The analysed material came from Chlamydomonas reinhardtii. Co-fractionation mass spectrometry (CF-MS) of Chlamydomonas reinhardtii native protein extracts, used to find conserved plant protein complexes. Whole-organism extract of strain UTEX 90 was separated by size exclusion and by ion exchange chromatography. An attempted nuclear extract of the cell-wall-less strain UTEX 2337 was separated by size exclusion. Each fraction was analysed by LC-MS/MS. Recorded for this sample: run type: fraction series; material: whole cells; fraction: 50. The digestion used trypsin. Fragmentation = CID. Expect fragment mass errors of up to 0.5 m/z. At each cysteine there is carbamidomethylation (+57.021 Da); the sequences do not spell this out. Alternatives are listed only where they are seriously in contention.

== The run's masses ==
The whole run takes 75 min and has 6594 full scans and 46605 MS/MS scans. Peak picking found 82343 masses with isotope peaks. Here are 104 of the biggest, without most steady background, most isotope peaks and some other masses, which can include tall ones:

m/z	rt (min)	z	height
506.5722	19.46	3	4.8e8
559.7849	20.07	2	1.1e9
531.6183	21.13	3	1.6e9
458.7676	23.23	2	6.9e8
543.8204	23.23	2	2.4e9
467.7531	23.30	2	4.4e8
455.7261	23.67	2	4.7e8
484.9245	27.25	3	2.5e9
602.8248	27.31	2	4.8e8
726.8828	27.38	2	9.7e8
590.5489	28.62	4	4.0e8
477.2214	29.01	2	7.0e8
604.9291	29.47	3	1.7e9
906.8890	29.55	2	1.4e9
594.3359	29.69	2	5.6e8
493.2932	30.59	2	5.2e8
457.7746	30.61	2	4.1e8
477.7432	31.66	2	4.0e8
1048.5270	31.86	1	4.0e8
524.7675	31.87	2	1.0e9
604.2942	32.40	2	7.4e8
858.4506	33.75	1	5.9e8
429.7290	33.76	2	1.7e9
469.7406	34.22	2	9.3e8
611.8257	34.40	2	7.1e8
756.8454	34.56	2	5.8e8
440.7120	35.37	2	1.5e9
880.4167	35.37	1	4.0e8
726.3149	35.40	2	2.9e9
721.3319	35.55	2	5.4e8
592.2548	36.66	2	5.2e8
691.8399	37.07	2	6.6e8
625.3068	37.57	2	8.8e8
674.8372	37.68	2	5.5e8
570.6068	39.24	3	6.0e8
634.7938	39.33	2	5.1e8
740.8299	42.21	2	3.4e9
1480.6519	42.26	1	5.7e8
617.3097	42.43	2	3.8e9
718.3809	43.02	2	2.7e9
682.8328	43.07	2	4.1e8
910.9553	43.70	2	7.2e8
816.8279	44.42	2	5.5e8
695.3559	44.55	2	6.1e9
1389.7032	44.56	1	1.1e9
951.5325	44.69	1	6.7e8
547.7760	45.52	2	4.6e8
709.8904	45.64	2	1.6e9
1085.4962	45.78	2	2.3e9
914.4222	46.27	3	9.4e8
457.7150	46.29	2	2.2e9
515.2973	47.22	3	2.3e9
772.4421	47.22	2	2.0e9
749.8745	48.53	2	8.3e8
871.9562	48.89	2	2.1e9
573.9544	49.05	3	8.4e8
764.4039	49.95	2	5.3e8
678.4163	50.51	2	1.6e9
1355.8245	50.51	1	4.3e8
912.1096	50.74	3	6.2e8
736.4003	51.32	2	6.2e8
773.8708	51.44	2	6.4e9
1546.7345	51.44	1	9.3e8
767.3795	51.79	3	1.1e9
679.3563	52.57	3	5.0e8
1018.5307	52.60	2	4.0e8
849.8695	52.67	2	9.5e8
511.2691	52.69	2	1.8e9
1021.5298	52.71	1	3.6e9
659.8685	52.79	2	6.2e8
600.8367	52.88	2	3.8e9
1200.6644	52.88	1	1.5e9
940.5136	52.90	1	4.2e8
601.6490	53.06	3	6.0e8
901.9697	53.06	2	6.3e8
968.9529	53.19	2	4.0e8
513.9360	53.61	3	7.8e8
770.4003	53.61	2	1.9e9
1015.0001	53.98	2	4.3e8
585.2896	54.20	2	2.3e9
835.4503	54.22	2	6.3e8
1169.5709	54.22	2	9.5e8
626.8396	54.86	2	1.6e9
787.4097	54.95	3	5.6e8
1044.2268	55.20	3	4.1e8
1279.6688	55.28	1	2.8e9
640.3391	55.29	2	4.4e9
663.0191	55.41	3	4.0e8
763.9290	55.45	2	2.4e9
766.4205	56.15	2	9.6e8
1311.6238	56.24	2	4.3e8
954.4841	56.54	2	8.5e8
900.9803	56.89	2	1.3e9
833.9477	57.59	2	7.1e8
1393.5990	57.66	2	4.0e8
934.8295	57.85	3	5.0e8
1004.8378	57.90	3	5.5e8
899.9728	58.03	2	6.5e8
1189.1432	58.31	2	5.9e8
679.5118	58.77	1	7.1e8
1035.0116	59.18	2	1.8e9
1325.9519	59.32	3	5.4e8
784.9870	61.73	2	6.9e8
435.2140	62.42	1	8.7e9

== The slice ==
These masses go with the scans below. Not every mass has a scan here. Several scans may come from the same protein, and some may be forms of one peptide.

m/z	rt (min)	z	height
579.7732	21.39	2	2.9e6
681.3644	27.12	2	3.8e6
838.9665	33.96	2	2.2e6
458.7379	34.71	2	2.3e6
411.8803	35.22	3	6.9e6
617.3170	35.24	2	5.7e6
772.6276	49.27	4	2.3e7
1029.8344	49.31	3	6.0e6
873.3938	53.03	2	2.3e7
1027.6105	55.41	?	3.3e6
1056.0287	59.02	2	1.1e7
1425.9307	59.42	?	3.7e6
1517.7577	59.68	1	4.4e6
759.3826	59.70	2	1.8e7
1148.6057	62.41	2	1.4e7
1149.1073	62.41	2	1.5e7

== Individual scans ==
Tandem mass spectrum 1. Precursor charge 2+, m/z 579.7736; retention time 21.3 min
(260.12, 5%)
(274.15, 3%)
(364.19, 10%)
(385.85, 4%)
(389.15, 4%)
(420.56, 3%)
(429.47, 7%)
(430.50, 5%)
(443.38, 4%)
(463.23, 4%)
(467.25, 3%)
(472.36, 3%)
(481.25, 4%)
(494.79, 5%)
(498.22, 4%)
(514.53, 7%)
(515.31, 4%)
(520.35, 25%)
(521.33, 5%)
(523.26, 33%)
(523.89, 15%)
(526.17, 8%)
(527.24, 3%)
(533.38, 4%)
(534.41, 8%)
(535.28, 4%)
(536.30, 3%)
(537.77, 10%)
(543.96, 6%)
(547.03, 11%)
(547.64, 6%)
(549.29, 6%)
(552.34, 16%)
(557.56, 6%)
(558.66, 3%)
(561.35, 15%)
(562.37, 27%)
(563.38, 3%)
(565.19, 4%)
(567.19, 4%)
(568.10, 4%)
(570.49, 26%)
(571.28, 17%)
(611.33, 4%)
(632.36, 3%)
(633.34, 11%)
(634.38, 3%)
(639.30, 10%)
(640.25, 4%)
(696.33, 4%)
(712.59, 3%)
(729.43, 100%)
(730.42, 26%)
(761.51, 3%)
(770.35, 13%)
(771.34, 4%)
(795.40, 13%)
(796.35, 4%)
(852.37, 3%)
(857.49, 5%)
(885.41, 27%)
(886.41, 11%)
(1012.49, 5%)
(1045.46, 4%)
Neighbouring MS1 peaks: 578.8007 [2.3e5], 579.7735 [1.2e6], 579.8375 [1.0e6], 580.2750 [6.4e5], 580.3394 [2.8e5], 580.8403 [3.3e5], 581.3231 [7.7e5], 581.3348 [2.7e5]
Fragment assignments: 364.19 -> y3+ +GCK, 463.23 -> y4+ +V, 520.35 -> y5+ +G, 633.34 -> y6+ +L, 770.35 -> y7+ +H, 885.41 -> y8+ +D, 1045.46 -> y9+ +C, 523.26 -> y9++, 274.15 -> b2+ +IC, 389.15 -> b3+ +D, 526.17 -> b4+ +H, 639.30 -> b5+ +L, 696.33 -> b6+ +G, 795.40 -> b7+ +V, 852.37 -> b8+ +G, 1012.49 -> b9+ +C, 498.22 -> a4+, 611.33 -> a5+, 521.33 -> y5+ 13C, 527.24 -> b4+ 13C, 634.38 -> y6+ 13C, 640.25 -> b5+ 13C, 771.34 -> y7+ 13C, 796.35 -> b7+ 13C, 886.41 -> y8+ 13C
First choice: ICDHLGVGCK
Estimated probability: 0.99
Protein: UDP-arabinopyranose mutase (EZY11, A2PZC2)

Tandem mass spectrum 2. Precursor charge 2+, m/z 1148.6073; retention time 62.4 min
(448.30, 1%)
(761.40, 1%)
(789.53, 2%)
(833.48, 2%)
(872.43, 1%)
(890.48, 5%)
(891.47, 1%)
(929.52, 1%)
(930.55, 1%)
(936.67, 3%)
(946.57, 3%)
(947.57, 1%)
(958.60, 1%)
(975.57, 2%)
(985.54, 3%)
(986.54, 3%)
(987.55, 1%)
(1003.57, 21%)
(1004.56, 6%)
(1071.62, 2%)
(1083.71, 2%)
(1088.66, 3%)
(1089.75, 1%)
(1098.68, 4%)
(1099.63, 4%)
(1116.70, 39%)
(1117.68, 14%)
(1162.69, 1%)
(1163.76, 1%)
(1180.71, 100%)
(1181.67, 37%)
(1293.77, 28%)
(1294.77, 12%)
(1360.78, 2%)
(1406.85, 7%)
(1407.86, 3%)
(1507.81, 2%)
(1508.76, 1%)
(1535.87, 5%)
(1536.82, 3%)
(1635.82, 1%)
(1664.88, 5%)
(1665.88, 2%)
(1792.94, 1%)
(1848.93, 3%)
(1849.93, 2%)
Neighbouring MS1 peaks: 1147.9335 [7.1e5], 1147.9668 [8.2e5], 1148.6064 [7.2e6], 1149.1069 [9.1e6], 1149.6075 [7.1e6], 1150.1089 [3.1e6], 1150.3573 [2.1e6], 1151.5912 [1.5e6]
Fragment assignments: 448.30 -> y4+, 789.53 -> y7+ +QNV, 936.67 -> y8+ +F, 1180.71 -> y10+ +PF, 1293.77 -> y11+ +I, 1406.85 -> y12+ +I, 1535.87 -> y13+ +E, 1664.88 -> y14+ +E, 761.40 -> b6+, 890.48 -> b7+ +E, 1003.57 -> b8+ +I, 1116.70 -> b9+ +I, 1360.78 -> b11+ +PF, 1507.81 -> b12+ +F, 1848.93 -> b15+ +QNV, 1162.69 -> y10-H2O+, 872.43 -> b7-H2O+, 985.54 -> b8-H2O+, 1098.68 -> b9-H2O+, 975.57 -> a8+, 1088.66 -> a9+, 891.47 -> b7+ 13C, 1004.56 -> b8+ 13C, 1117.68 -> b9+ 13C, 1181.67 -> y10+ 13C, 1294.77 -> y11+ 13C, 1407.86 -> y12+ 13C, 1508.76 -> b12+ 13C, 1536.82 -> y13+ 13C, 1665.88 -> y14+ 13C, 1849.93 -> b15+ 13C
First choice: GIFWQEEIIPFFQNVTLSK
Estimated probability: 0.99
Protein: UDP-arabinopyranose mutase (EZY11, A2PZC2)

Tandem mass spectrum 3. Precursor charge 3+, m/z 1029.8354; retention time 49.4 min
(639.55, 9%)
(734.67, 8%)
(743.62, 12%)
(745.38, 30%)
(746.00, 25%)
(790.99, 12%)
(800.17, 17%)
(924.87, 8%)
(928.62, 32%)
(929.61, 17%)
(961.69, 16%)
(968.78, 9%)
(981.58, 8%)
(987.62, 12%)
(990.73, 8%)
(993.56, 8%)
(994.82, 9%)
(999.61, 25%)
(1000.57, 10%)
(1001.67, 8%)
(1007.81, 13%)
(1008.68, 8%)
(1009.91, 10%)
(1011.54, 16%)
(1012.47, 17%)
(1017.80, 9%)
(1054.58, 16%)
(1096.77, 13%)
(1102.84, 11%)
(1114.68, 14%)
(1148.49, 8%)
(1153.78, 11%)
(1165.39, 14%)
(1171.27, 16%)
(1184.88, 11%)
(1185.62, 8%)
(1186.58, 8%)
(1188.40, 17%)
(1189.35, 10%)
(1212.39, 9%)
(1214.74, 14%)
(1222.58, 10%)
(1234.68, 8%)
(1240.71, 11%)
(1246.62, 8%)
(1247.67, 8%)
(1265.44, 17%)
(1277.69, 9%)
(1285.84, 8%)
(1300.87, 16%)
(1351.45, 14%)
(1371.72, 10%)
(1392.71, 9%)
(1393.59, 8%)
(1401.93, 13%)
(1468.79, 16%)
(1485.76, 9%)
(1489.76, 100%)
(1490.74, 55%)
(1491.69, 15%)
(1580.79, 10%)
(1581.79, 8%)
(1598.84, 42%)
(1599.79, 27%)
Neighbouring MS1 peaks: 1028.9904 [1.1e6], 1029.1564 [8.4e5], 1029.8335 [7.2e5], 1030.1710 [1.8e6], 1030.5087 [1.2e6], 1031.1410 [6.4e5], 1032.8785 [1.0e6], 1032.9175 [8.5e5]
Fragment assignments: 928.62 -> y8+, 999.61 -> y9+ +A, 1114.68 -> y10+ +D, 1277.69 -> y11+ +Y, 639.55 -> y11++, 1392.71 -> y12+ +D, 1489.76 -> y13+ +P, 745.38 -> y13++, 1017.80 -> y17++, 1102.84 -> y19++ +GL, 1214.74 -> y21++ +SH, 1265.44 -> y22++ +T, 1300.87 -> y23++ +A, 1351.45 -> y24++ +T, 1401.93 -> y25++ +T, 1054.58 -> b11+, 1240.71 -> b12+ +W, 1371.72 -> b13+ +M, 1485.76 -> b14+ +N, 743.62 -> b14++, 1598.84 -> b15+ +I, 800.17 -> b15++, 987.62 -> b18++ +PDY, 981.58 -> y9-H2O+, 1580.79 -> b15-H2O+, 790.99 -> b15-H2O++, 1234.68 -> b23-H2O++, 929.61 -> y8+ 13C, 1000.57 -> y9+ 13C, 1393.59 -> y12+ 13C, 1490.74 -> y13+ 13C, 1581.79 -> b15-H2O+ 13C, 1599.79 -> b15+ 13C
First choice: EGVTTATSHGLWMNIPDYDAPTQMVKPK
Estimated probability: 0.99
Protein: UDP-arabinopyranose mutase (EZY11, A2PZC2)

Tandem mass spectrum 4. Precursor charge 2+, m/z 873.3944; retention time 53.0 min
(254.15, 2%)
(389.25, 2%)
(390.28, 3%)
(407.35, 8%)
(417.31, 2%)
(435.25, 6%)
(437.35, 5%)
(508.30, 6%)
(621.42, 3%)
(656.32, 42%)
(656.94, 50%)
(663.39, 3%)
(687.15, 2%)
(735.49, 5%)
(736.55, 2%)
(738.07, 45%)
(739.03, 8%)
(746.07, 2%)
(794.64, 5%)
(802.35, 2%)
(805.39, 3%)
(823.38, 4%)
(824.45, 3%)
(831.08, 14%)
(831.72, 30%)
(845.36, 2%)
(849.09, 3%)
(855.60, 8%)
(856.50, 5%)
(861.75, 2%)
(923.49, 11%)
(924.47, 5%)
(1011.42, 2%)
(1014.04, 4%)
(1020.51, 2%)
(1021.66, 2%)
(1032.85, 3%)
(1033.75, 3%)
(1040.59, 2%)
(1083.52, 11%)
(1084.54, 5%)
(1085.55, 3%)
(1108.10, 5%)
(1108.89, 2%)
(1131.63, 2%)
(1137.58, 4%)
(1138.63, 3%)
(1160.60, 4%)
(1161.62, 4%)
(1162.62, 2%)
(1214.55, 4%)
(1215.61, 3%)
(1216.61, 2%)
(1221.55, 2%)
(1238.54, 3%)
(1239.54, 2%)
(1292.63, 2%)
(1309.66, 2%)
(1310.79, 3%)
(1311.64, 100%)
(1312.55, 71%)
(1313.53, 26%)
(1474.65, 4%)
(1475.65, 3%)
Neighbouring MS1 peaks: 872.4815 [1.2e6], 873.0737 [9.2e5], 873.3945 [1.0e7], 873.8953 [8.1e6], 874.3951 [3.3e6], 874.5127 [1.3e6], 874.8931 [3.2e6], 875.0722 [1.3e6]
Fragment assignments: 437.35 -> y3+ +FDR, 508.30 -> y4+ +A, 621.42 -> y5+ +L, 735.49 -> y6+ +N, 923.49 -> y8+ +GM, 1083.52 -> y9+ +C, 1214.55 -> y10+ +M, 1311.64 -> y11+ +P, 656.32 -> y11++, 1474.65 -> y12+ +Y, 738.07 -> y12++, 794.64 -> y13++ +L, 435.25 -> b4+, 663.39 -> b6+ +PM, 823.38 -> b7+ +C, 1011.42 -> b9+ +GM, 1238.54 -> b11+ +NL, 1309.66 -> b12+ +A, 254.15 -> b3-H2O+, 417.31 -> b4-H2O+, 805.39 -> b7-H2O+, 1221.55 -> b11-NH3+, 1292.63 -> b12-NH3+, 407.35 -> a4+, 736.55 -> y6+ 13C, 924.47 -> y8+ 13C, 1084.54 -> y9+ 13C, 1215.61 -> y10+ 13C, 1239.54 -> b11+ 13C, 1312.55 -> y11+ 13C, 1475.65 -> y12+ 13C
First choice: GTLYPMCGMNLAFDR
Estimated probability: 0.99
Protein: UDP-arabinopyranose mutase (EZY11, A2PZC2)

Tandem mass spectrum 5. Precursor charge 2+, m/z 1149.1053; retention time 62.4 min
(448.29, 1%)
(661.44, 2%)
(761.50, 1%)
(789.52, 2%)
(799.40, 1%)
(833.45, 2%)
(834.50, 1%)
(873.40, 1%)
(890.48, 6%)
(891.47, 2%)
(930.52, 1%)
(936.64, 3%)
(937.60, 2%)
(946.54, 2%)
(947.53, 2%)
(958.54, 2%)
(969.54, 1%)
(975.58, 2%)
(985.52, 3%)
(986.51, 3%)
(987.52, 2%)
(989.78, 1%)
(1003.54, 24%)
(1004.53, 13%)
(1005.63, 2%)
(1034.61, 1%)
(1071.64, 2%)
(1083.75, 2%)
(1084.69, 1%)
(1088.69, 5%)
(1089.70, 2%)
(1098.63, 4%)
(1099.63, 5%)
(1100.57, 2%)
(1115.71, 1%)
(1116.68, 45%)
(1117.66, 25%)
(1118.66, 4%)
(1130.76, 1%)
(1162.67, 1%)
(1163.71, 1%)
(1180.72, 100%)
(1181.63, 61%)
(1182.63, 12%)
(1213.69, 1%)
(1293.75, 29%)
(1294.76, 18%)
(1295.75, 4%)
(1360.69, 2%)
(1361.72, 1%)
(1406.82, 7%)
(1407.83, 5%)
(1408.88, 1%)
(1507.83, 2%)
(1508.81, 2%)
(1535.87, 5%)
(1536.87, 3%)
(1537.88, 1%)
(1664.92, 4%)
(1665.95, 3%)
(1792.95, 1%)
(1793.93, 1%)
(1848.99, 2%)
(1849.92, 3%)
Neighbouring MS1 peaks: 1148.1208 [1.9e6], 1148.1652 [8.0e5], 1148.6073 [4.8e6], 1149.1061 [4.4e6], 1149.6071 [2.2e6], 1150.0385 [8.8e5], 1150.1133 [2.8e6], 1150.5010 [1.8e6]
Fragment assignments: 448.29 -> y4+, 661.44 -> y6+ +NV, 789.52 -> y7+ +Q, 936.64 -> y8+ +F, 1083.75 -> y9+ +F, 1180.72 -> y10+ +P, 1293.75 -> y11+ +I, 1406.82 -> y12+ +I, 1535.87 -> y13+ +E, 1664.92 -> y14+ +E, 890.48 -> b7+, 1003.54 -> b8+ +I, 1116.68 -> b9+ +I, 1213.69 -> b10+ +P, 1360.69 -> b11+ +F, 1507.83 -> b12+ +F, 1848.99 -> b15+ +QNV, 873.40 -> b7-NH3+, 985.52 -> b8-H2O+, 1098.63 -> b9-H2O+, 1099.63 -> b9-NH3+, 975.58 -> a8+, 1088.69 -> a9+, 891.47 -> b7+ 13C, 937.60 -> y8+ 13C, 1004.53 -> b8+ 13C, 1084.69 -> y9+ 13C, 1100.57 -> b9-NH3+ 13C, 1117.66 -> b9+ 13C, 1181.63 -> y10+ 13C, 1294.76 -> y11+ 13C, 1361.72 -> b11+ 13C, 1407.83 -> y12+ 13C, 1508.81 -> b12+ 13C, 1536.87 -> y13+ 13C, 1665.95 -> y14+ 13C, 1849.92 -> b15+ 13C
First choice: GIFWQEEIIPFFQNVTLSK with an M+1 precursor
Estimated probability: 0.99
Protein: UDP-arabinopyranose mutase (EZY11, A2PZC2)

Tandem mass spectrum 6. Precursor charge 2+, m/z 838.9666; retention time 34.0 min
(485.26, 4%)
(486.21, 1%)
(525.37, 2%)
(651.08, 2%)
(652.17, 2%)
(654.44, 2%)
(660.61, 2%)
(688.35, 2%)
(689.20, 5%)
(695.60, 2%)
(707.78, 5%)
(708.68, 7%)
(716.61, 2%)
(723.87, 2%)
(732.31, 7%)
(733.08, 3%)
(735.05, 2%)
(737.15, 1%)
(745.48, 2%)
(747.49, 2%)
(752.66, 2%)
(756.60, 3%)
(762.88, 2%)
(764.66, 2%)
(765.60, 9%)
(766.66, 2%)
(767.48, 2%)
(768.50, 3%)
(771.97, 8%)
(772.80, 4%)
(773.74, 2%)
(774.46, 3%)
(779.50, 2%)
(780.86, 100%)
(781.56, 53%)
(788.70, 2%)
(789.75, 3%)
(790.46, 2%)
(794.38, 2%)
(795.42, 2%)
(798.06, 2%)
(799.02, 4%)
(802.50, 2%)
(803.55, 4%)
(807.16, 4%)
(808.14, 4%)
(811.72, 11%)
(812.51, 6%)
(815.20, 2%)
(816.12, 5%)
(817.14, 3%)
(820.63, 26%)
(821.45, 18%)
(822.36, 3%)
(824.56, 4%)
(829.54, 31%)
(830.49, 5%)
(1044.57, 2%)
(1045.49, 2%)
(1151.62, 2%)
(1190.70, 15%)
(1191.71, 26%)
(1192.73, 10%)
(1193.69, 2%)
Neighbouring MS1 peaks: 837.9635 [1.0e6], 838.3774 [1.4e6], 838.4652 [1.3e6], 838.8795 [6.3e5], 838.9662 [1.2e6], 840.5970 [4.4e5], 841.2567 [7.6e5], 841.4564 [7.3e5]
Fragment assignments: 767.48 -> y6+, 1190.70 -> y10+, 780.86 -> y14++, 485.26 -> b5+, 486.21 -> b5+ 13C
First choice: DPSGKPINVLEQHIK with an M+2 precursor
Estimated probability: 0.95
Protein: UDP-arabinopyranose mutase (EZY11, A2PZC2)

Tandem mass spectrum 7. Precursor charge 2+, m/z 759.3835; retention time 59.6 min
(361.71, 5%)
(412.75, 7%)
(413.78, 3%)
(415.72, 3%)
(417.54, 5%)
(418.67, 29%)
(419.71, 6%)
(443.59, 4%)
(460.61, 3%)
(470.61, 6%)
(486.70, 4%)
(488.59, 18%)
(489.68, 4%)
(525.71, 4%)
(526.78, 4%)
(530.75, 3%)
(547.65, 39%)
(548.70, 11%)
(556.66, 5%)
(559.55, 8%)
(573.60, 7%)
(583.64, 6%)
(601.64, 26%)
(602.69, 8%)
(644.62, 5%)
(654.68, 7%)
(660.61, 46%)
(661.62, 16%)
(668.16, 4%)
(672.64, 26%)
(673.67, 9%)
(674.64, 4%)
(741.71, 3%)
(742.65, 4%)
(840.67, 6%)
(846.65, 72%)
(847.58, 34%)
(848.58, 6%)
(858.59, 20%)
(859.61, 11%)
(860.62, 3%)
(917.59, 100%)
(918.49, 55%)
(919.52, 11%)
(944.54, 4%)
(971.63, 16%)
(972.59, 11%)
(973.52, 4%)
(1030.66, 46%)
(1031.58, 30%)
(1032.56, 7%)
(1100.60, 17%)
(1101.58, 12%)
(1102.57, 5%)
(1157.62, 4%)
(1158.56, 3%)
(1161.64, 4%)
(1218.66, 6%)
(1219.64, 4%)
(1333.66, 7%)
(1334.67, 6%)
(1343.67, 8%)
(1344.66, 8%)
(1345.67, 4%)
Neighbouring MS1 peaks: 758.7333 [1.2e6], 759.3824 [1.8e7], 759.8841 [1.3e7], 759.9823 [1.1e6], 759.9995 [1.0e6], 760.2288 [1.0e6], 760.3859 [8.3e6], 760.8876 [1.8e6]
Fragment assignments: 418.67 -> y3+ +GWR, 547.65 -> y4+ +E, 660.61 -> y5+ +I, 846.65 -> y6+ +W, 917.59 -> y7+ +A, 1030.66 -> y8+ +I, 488.59 -> b5+, 601.64 -> b6+ +I, 672.64 -> b7+ +A, 858.59 -> b8+ +W, 971.63 -> b9+ +I, 1100.60 -> b10+ +E, 1157.62 -> b11+ +G, 1343.67 -> b12+ +W, 470.61 -> b5-H2O+, 583.64 -> b6-H2O+, 654.68 -> b7-H2O+, 840.67 -> b8-H2O+, 644.62 -> a7+, 419.71 -> y3+ 13C, 489.68 -> b5+ 13C, 548.70 -> y4+ 13C, 602.69 -> b6+ 13C, 661.62 -> y5+ 13C, 673.67 -> b7+ 13C, 847.58 -> y6+ 13C, 859.61 -> b8+ 13C, 918.49 -> y7+ 13C, 972.59 -> b9+ 13C, 1031.58 -> y8+ 13C, 1101.58 -> b10+ 13C, 1158.56 -> b11+ 13C, 1344.66 -> b12+ 13C
First choice: LADGMIAWIEGWR
Estimated probability: 0.99
Protein: UDP-arabinopyranose mutase (EZY11, A2PZC2)

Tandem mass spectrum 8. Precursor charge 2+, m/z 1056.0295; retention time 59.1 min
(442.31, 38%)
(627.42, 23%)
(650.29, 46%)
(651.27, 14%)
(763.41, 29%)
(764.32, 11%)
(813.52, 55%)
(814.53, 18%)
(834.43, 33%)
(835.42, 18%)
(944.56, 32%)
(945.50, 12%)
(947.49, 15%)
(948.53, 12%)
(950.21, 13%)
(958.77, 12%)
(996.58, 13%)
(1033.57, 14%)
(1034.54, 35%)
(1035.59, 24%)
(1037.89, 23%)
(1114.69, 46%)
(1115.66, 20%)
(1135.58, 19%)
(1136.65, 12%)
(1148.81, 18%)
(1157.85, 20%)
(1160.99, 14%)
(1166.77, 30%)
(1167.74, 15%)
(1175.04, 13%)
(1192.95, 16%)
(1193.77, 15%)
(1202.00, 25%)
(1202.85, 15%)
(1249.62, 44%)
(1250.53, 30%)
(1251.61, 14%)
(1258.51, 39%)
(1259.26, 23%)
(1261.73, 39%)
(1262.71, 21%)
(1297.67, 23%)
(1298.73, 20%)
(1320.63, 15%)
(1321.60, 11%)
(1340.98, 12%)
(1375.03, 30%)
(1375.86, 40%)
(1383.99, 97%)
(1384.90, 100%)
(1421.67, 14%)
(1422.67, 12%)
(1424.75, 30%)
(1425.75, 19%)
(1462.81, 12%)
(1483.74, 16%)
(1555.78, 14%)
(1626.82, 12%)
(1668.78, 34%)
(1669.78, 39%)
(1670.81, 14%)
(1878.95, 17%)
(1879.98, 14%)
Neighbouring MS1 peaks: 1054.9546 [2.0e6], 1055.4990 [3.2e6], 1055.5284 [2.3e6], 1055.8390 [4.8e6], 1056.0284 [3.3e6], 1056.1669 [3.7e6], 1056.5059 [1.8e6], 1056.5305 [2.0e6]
Fragment assignments: 442.31 -> y4+, 627.42 -> y6+ +GQ, 813.52 -> y8+ +GE, 944.56 -> y9+ +M, 1114.69 -> y11+ +GL, 1261.73 -> y12+ +F, 1424.75 -> y13+ +Y, 1555.78 -> y14+ +M, 1626.82 -> y15+ +A, 996.58 -> b9+, 1166.77 -> b11+ +GL, 1297.67 -> b12+ +M, 1483.74 -> b14+ +GE, 1668.78 -> b16+ +GQ, 1878.95 -> b18+ +PI, 814.53 -> y8+ 13C, 945.50 -> y9+ 13C, 1115.66 -> y11+ 13C, 1167.74 -> b11+ 13C, 1262.71 -> y12+ 13C, 1298.73 -> b12+ 13C, 1425.75 -> y13+ 13C, 1669.78 -> b16+ 13C, 1879.98 -> b18+ 13C
First choice: ELIGAAMYFGLMGEGQPIGR with an M+1 precursor
Estimated probability: 0.99
Protein: UDP-arabinopyranose mutase (EZY11, A2PZC2)

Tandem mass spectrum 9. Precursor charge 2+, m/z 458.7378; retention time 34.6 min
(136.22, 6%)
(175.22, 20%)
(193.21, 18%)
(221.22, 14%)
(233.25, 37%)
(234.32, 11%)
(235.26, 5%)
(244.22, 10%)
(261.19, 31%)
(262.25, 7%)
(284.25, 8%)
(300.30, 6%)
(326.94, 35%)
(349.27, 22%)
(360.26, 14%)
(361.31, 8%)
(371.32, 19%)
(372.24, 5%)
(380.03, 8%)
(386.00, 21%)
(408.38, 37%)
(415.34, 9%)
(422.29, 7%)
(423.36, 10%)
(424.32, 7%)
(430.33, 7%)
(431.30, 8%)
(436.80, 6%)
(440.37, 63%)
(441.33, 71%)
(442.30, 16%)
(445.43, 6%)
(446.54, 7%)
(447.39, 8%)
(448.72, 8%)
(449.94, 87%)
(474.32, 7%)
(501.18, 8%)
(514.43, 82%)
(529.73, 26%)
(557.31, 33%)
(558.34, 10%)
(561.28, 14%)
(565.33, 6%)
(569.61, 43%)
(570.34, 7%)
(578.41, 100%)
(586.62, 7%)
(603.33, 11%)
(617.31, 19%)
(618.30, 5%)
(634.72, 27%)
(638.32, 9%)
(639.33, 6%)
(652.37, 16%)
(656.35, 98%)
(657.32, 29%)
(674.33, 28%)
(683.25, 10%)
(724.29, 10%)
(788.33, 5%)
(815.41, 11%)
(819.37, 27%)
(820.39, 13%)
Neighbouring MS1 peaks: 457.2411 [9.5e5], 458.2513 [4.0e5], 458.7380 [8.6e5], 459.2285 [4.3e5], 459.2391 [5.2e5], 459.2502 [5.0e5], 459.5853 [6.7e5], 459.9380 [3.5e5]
Fragment assignments: 371.32 -> y3+ +HSK, 557.31 -> y4+ +W, 656.35 -> y5+ +V, 819.37 -> y6+ +Y, 261.19 -> b2+ +PY, 360.26 -> b3+ +V, 683.25 -> b5+ +WH, 638.32 -> y5-H2O+, 233.25 -> a2+, 449.94 -> prec-H2O++, 136.22 -> imm Y, 372.24 -> y3+ 13C, 558.34 -> y4+ 13C, 657.32 -> y5+ 13C, 820.39 -> y6+ 13C
First choice: PYVWHSK
Estimated probability: 0.99
Protein: UDP-arabinopyranose mutase (EZY11, A2PZC2)

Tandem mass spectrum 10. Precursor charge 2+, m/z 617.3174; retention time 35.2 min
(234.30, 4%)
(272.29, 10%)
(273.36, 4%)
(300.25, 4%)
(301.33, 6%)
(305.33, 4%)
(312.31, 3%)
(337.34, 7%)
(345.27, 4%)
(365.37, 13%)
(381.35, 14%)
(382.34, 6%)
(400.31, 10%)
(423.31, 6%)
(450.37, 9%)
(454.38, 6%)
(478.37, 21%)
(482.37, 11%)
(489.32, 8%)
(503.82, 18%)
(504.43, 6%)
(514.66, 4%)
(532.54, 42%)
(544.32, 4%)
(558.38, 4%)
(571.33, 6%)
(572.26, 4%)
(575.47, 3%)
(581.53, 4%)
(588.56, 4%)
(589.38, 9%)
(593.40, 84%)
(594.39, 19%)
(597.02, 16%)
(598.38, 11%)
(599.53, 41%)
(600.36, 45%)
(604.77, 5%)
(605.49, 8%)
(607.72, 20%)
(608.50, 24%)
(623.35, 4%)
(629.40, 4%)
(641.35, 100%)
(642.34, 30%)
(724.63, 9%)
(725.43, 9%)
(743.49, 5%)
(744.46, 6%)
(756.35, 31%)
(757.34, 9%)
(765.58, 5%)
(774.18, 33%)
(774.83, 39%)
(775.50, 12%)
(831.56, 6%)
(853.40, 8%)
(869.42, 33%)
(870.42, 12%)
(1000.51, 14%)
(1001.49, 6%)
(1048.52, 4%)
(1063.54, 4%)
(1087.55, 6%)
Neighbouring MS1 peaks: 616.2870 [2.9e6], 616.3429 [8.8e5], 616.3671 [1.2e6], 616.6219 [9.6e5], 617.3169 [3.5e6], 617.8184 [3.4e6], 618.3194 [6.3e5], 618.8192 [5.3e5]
Fragment assignments: 234.30 -> y2+ +SK, 381.35 -> y3+ +F, 544.32 -> y4+ +Y, 641.35 -> y5+ +P, 756.35 -> y6+ +D, 869.42 -> y7+ +I, 503.82 -> y8++ +H, 1063.54 -> y9+ +G, 532.54 -> y9++, 365.37 -> b4+, 478.37 -> b5+ +I, 593.40 -> b6+ +D, 853.40 -> b8+ +PY, 1000.51 -> b9+ +F, 1087.55 -> b10+ +S, 623.35 -> y5-H2O+, 575.47 -> b6-H2O+, 337.34 -> a4+, 450.37 -> a5+, 608.50 -> prec-H2O++, 594.39 -> b6+ 13C, 642.34 -> y5+ 13C, 757.34 -> y6+ 13C, 870.42 -> y7+ 13C, 1001.49 -> b9+ 13C
First choice: GLGHIDPYFSK
Estimated probability: 0.99
Protein: UDP-arabinopyranose mutase (EZY11, A2PZC2)

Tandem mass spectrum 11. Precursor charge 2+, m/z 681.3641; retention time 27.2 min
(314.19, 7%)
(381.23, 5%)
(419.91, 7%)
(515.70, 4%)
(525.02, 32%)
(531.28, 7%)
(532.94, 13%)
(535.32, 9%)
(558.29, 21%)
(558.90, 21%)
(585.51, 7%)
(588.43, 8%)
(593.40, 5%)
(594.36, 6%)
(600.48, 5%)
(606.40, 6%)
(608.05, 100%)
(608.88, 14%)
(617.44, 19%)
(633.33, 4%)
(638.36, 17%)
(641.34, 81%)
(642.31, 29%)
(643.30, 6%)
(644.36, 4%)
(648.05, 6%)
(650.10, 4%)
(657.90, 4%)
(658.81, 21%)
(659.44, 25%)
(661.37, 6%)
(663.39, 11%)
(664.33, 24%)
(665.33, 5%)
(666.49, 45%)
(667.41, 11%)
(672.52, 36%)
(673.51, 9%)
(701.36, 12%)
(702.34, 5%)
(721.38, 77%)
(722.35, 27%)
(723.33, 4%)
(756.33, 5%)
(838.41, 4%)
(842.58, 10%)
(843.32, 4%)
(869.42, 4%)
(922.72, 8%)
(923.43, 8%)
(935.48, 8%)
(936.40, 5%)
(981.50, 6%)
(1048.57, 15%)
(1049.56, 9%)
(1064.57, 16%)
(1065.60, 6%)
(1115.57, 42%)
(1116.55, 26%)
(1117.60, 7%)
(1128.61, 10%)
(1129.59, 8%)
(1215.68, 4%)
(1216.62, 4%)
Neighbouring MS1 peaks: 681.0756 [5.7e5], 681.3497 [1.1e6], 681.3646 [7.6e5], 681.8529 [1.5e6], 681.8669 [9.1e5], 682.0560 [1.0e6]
Relative to scan 10, this peptide measures about 128.09 Da heavier. Recurring here: scan 10's y3+, y5+, y6+ and y7+. Moved by the same mass: scan 10's b5+ to 606.40 (b6+ here), b6+ to 721.38 (b7+ here), b8+ to 981.50 (b9+ here), b9+ to 1128.61 (b10+ here).
Fragment assignments: 381.23 -> y3+ +FSK, 641.34 -> y5+ +PY, 756.33 -> y6+ +D, 869.42 -> y7+ +I, 617.44 -> y11++, 606.40 -> b6+, 721.38 -> b7+ +D, 981.50 -> b9+ +PY, 1128.61 -> b10+ +F, 588.43 -> b6-H2O+, 672.52 -> prec-H2O++, 642.31 -> y5+ 13C, 722.35 -> b7+ 13C, 1129.59 -> b10+ 13C
First choice: KGLGHIDPYFSK
Estimated probability: 0.99
Protein: UDP-arabinopyranose mutase (EZY11, A2PZC2)

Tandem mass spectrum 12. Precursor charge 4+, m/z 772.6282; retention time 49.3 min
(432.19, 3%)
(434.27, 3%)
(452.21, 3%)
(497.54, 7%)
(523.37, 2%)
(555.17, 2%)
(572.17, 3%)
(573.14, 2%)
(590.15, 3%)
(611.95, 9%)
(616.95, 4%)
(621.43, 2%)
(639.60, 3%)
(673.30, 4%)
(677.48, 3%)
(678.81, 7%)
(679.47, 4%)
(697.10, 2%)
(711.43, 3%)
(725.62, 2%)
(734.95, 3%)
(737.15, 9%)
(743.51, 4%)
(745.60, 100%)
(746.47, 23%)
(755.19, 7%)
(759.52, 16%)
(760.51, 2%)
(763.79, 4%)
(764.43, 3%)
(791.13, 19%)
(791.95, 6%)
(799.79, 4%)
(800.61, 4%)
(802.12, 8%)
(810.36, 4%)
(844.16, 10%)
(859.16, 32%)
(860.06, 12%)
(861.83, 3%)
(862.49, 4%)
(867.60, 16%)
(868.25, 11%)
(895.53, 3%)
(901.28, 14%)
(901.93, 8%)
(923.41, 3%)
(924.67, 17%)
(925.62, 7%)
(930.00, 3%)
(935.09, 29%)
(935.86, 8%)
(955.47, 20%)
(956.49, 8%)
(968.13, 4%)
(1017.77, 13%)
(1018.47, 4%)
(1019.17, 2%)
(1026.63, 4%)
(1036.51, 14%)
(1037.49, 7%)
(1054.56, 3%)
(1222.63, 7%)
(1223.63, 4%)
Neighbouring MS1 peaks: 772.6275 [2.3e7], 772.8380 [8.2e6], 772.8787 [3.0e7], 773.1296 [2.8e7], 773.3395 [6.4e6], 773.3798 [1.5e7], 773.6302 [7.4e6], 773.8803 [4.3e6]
Same neutral mass as scan 3, in a different charge state and at about the same time. Shared peaks include scan 3's b11+, b14++, y13++ and y17++.
Fragment assignments: 745.60 -> y13++, 802.12 -> y14++ +I, 859.16 -> y15++ +N, 924.67 -> y16++ +M, 1017.77 -> y17++ +W, 844.16 -> y22+++, 867.60 -> y23+++ +A, 901.28 -> y24+++ +T, 935.09 -> y25+++ +T, 1054.56 -> b11+, 743.51 -> b14++ +WMN, 923.41 -> b10-H2O+, 1222.63 -> b12-H2O+, 791.13 -> b15-H2O++, 1223.63 -> b12-H2O+ 13C
First choice: EGVTTATSHGLWMNIPDYDAPTQMVKPK
Estimated probability: 0.99
Protein: UDP-arabinopyranose mutase (EZY11, A2PZC2)

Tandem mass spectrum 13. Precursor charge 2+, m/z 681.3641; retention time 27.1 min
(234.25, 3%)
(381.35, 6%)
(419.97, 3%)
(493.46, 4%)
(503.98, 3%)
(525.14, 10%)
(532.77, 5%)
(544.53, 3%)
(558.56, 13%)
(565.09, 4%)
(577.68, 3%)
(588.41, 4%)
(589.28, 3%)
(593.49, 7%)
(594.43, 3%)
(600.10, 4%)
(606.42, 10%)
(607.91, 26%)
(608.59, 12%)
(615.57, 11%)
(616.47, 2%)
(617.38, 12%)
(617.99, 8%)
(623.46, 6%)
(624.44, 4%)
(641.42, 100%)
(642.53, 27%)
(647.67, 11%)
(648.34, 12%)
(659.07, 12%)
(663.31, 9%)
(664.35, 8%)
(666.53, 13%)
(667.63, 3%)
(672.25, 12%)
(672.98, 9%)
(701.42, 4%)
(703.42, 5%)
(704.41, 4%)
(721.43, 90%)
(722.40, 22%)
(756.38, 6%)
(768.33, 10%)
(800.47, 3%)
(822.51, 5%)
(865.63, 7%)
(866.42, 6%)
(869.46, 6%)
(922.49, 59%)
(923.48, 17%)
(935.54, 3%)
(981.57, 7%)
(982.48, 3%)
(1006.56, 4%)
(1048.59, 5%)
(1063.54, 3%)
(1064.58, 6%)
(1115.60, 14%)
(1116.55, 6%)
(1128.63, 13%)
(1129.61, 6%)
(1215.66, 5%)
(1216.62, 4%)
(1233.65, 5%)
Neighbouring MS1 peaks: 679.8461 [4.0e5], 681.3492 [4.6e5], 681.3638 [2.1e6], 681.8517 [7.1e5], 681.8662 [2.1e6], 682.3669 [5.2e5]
Same precursor as scan 11 and at about the same time. Recurring here: that scan's b7+, b9+, b10+, y3+, y5+, y6+, y7+ and y11++.
Fragment assignments: 234.25 -> y2+ +SK, 381.35 -> y3+ +F, 641.42 -> y5+ +PY, 756.38 -> y6+ +D, 869.46 -> y7+ +I, 1006.56 -> y8+ +H, 503.98 -> y8++, 1063.54 -> y9+ +G, 1233.65 -> y11+ +GL, 617.38 -> y11++, 493.46 -> b5+, 606.42 -> b6+ +I, 721.43 -> b7+ +D, 981.57 -> b9+ +PY, 1128.63 -> b10+ +F, 623.46 -> y5-H2O+, 588.41 -> b6-H2O+, 703.42 -> b7-H2O+, 800.47 -> b8-H2O+, 608.59 -> b11++ or y11-H2O++, 672.25 -> prec-H2O++, 642.53 -> y5+ 13C, 722.40 -> b7+ 13C, 982.48 -> b9+ 13C, 1129.61 -> b10+ 13C
First choice: KGLGHIDPYFSK
Estimated probability: 0.99
Protein: UDP-arabinopyranose mutase (EZY11, A2PZC2)

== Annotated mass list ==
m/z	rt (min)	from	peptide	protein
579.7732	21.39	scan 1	ICDHLGVGCK	EZY11
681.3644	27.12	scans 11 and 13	KGLGHIDPYFSK	EZY11
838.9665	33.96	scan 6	DPSGKPINVLEQHIK with an M+2 precursor	EZY11
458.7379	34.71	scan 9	PYVWHSK	EZY11
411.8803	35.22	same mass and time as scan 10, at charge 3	GLGHIDPYFSK	EZY11
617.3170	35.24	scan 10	GLGHIDPYFSK	EZY11
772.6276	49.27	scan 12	EGVTTATSHGLWMNIPDYDAPTQMVKPK	EZY11
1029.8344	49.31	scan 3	EGVTTATSHGLWMNIPDYDAPTQMVKPK	EZY11
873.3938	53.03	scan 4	GTLYPMCGMNLAFDR	EZY11
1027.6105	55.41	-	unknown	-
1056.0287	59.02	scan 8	ELIGAAMYFGLMGEGQPIGR with an M+1 precursor	EZY11
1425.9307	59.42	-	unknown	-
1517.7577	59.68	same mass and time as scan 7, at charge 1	LADGMIAWIEGWR	EZY11
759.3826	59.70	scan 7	LADGMIAWIEGWR	EZY11
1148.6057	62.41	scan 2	GIFWQEEIIPFFQNVTLSK	EZY11
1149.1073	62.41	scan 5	GIFWQEEIIPFFQNVTLSK with an M+1 precursor	EZY11

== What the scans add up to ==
- Scans 1, 2, 3, 4, 5, 6, 7, 8, 9, 10, 11, 12 and 13: 10 peptides of UDP-arabinopyranose mutase (EZY11, A2PZC2). These scans cover residues 105-119, 153-180, 196-230, 243-252, 256-262, 276-294 and 312-336 of its 344 residues.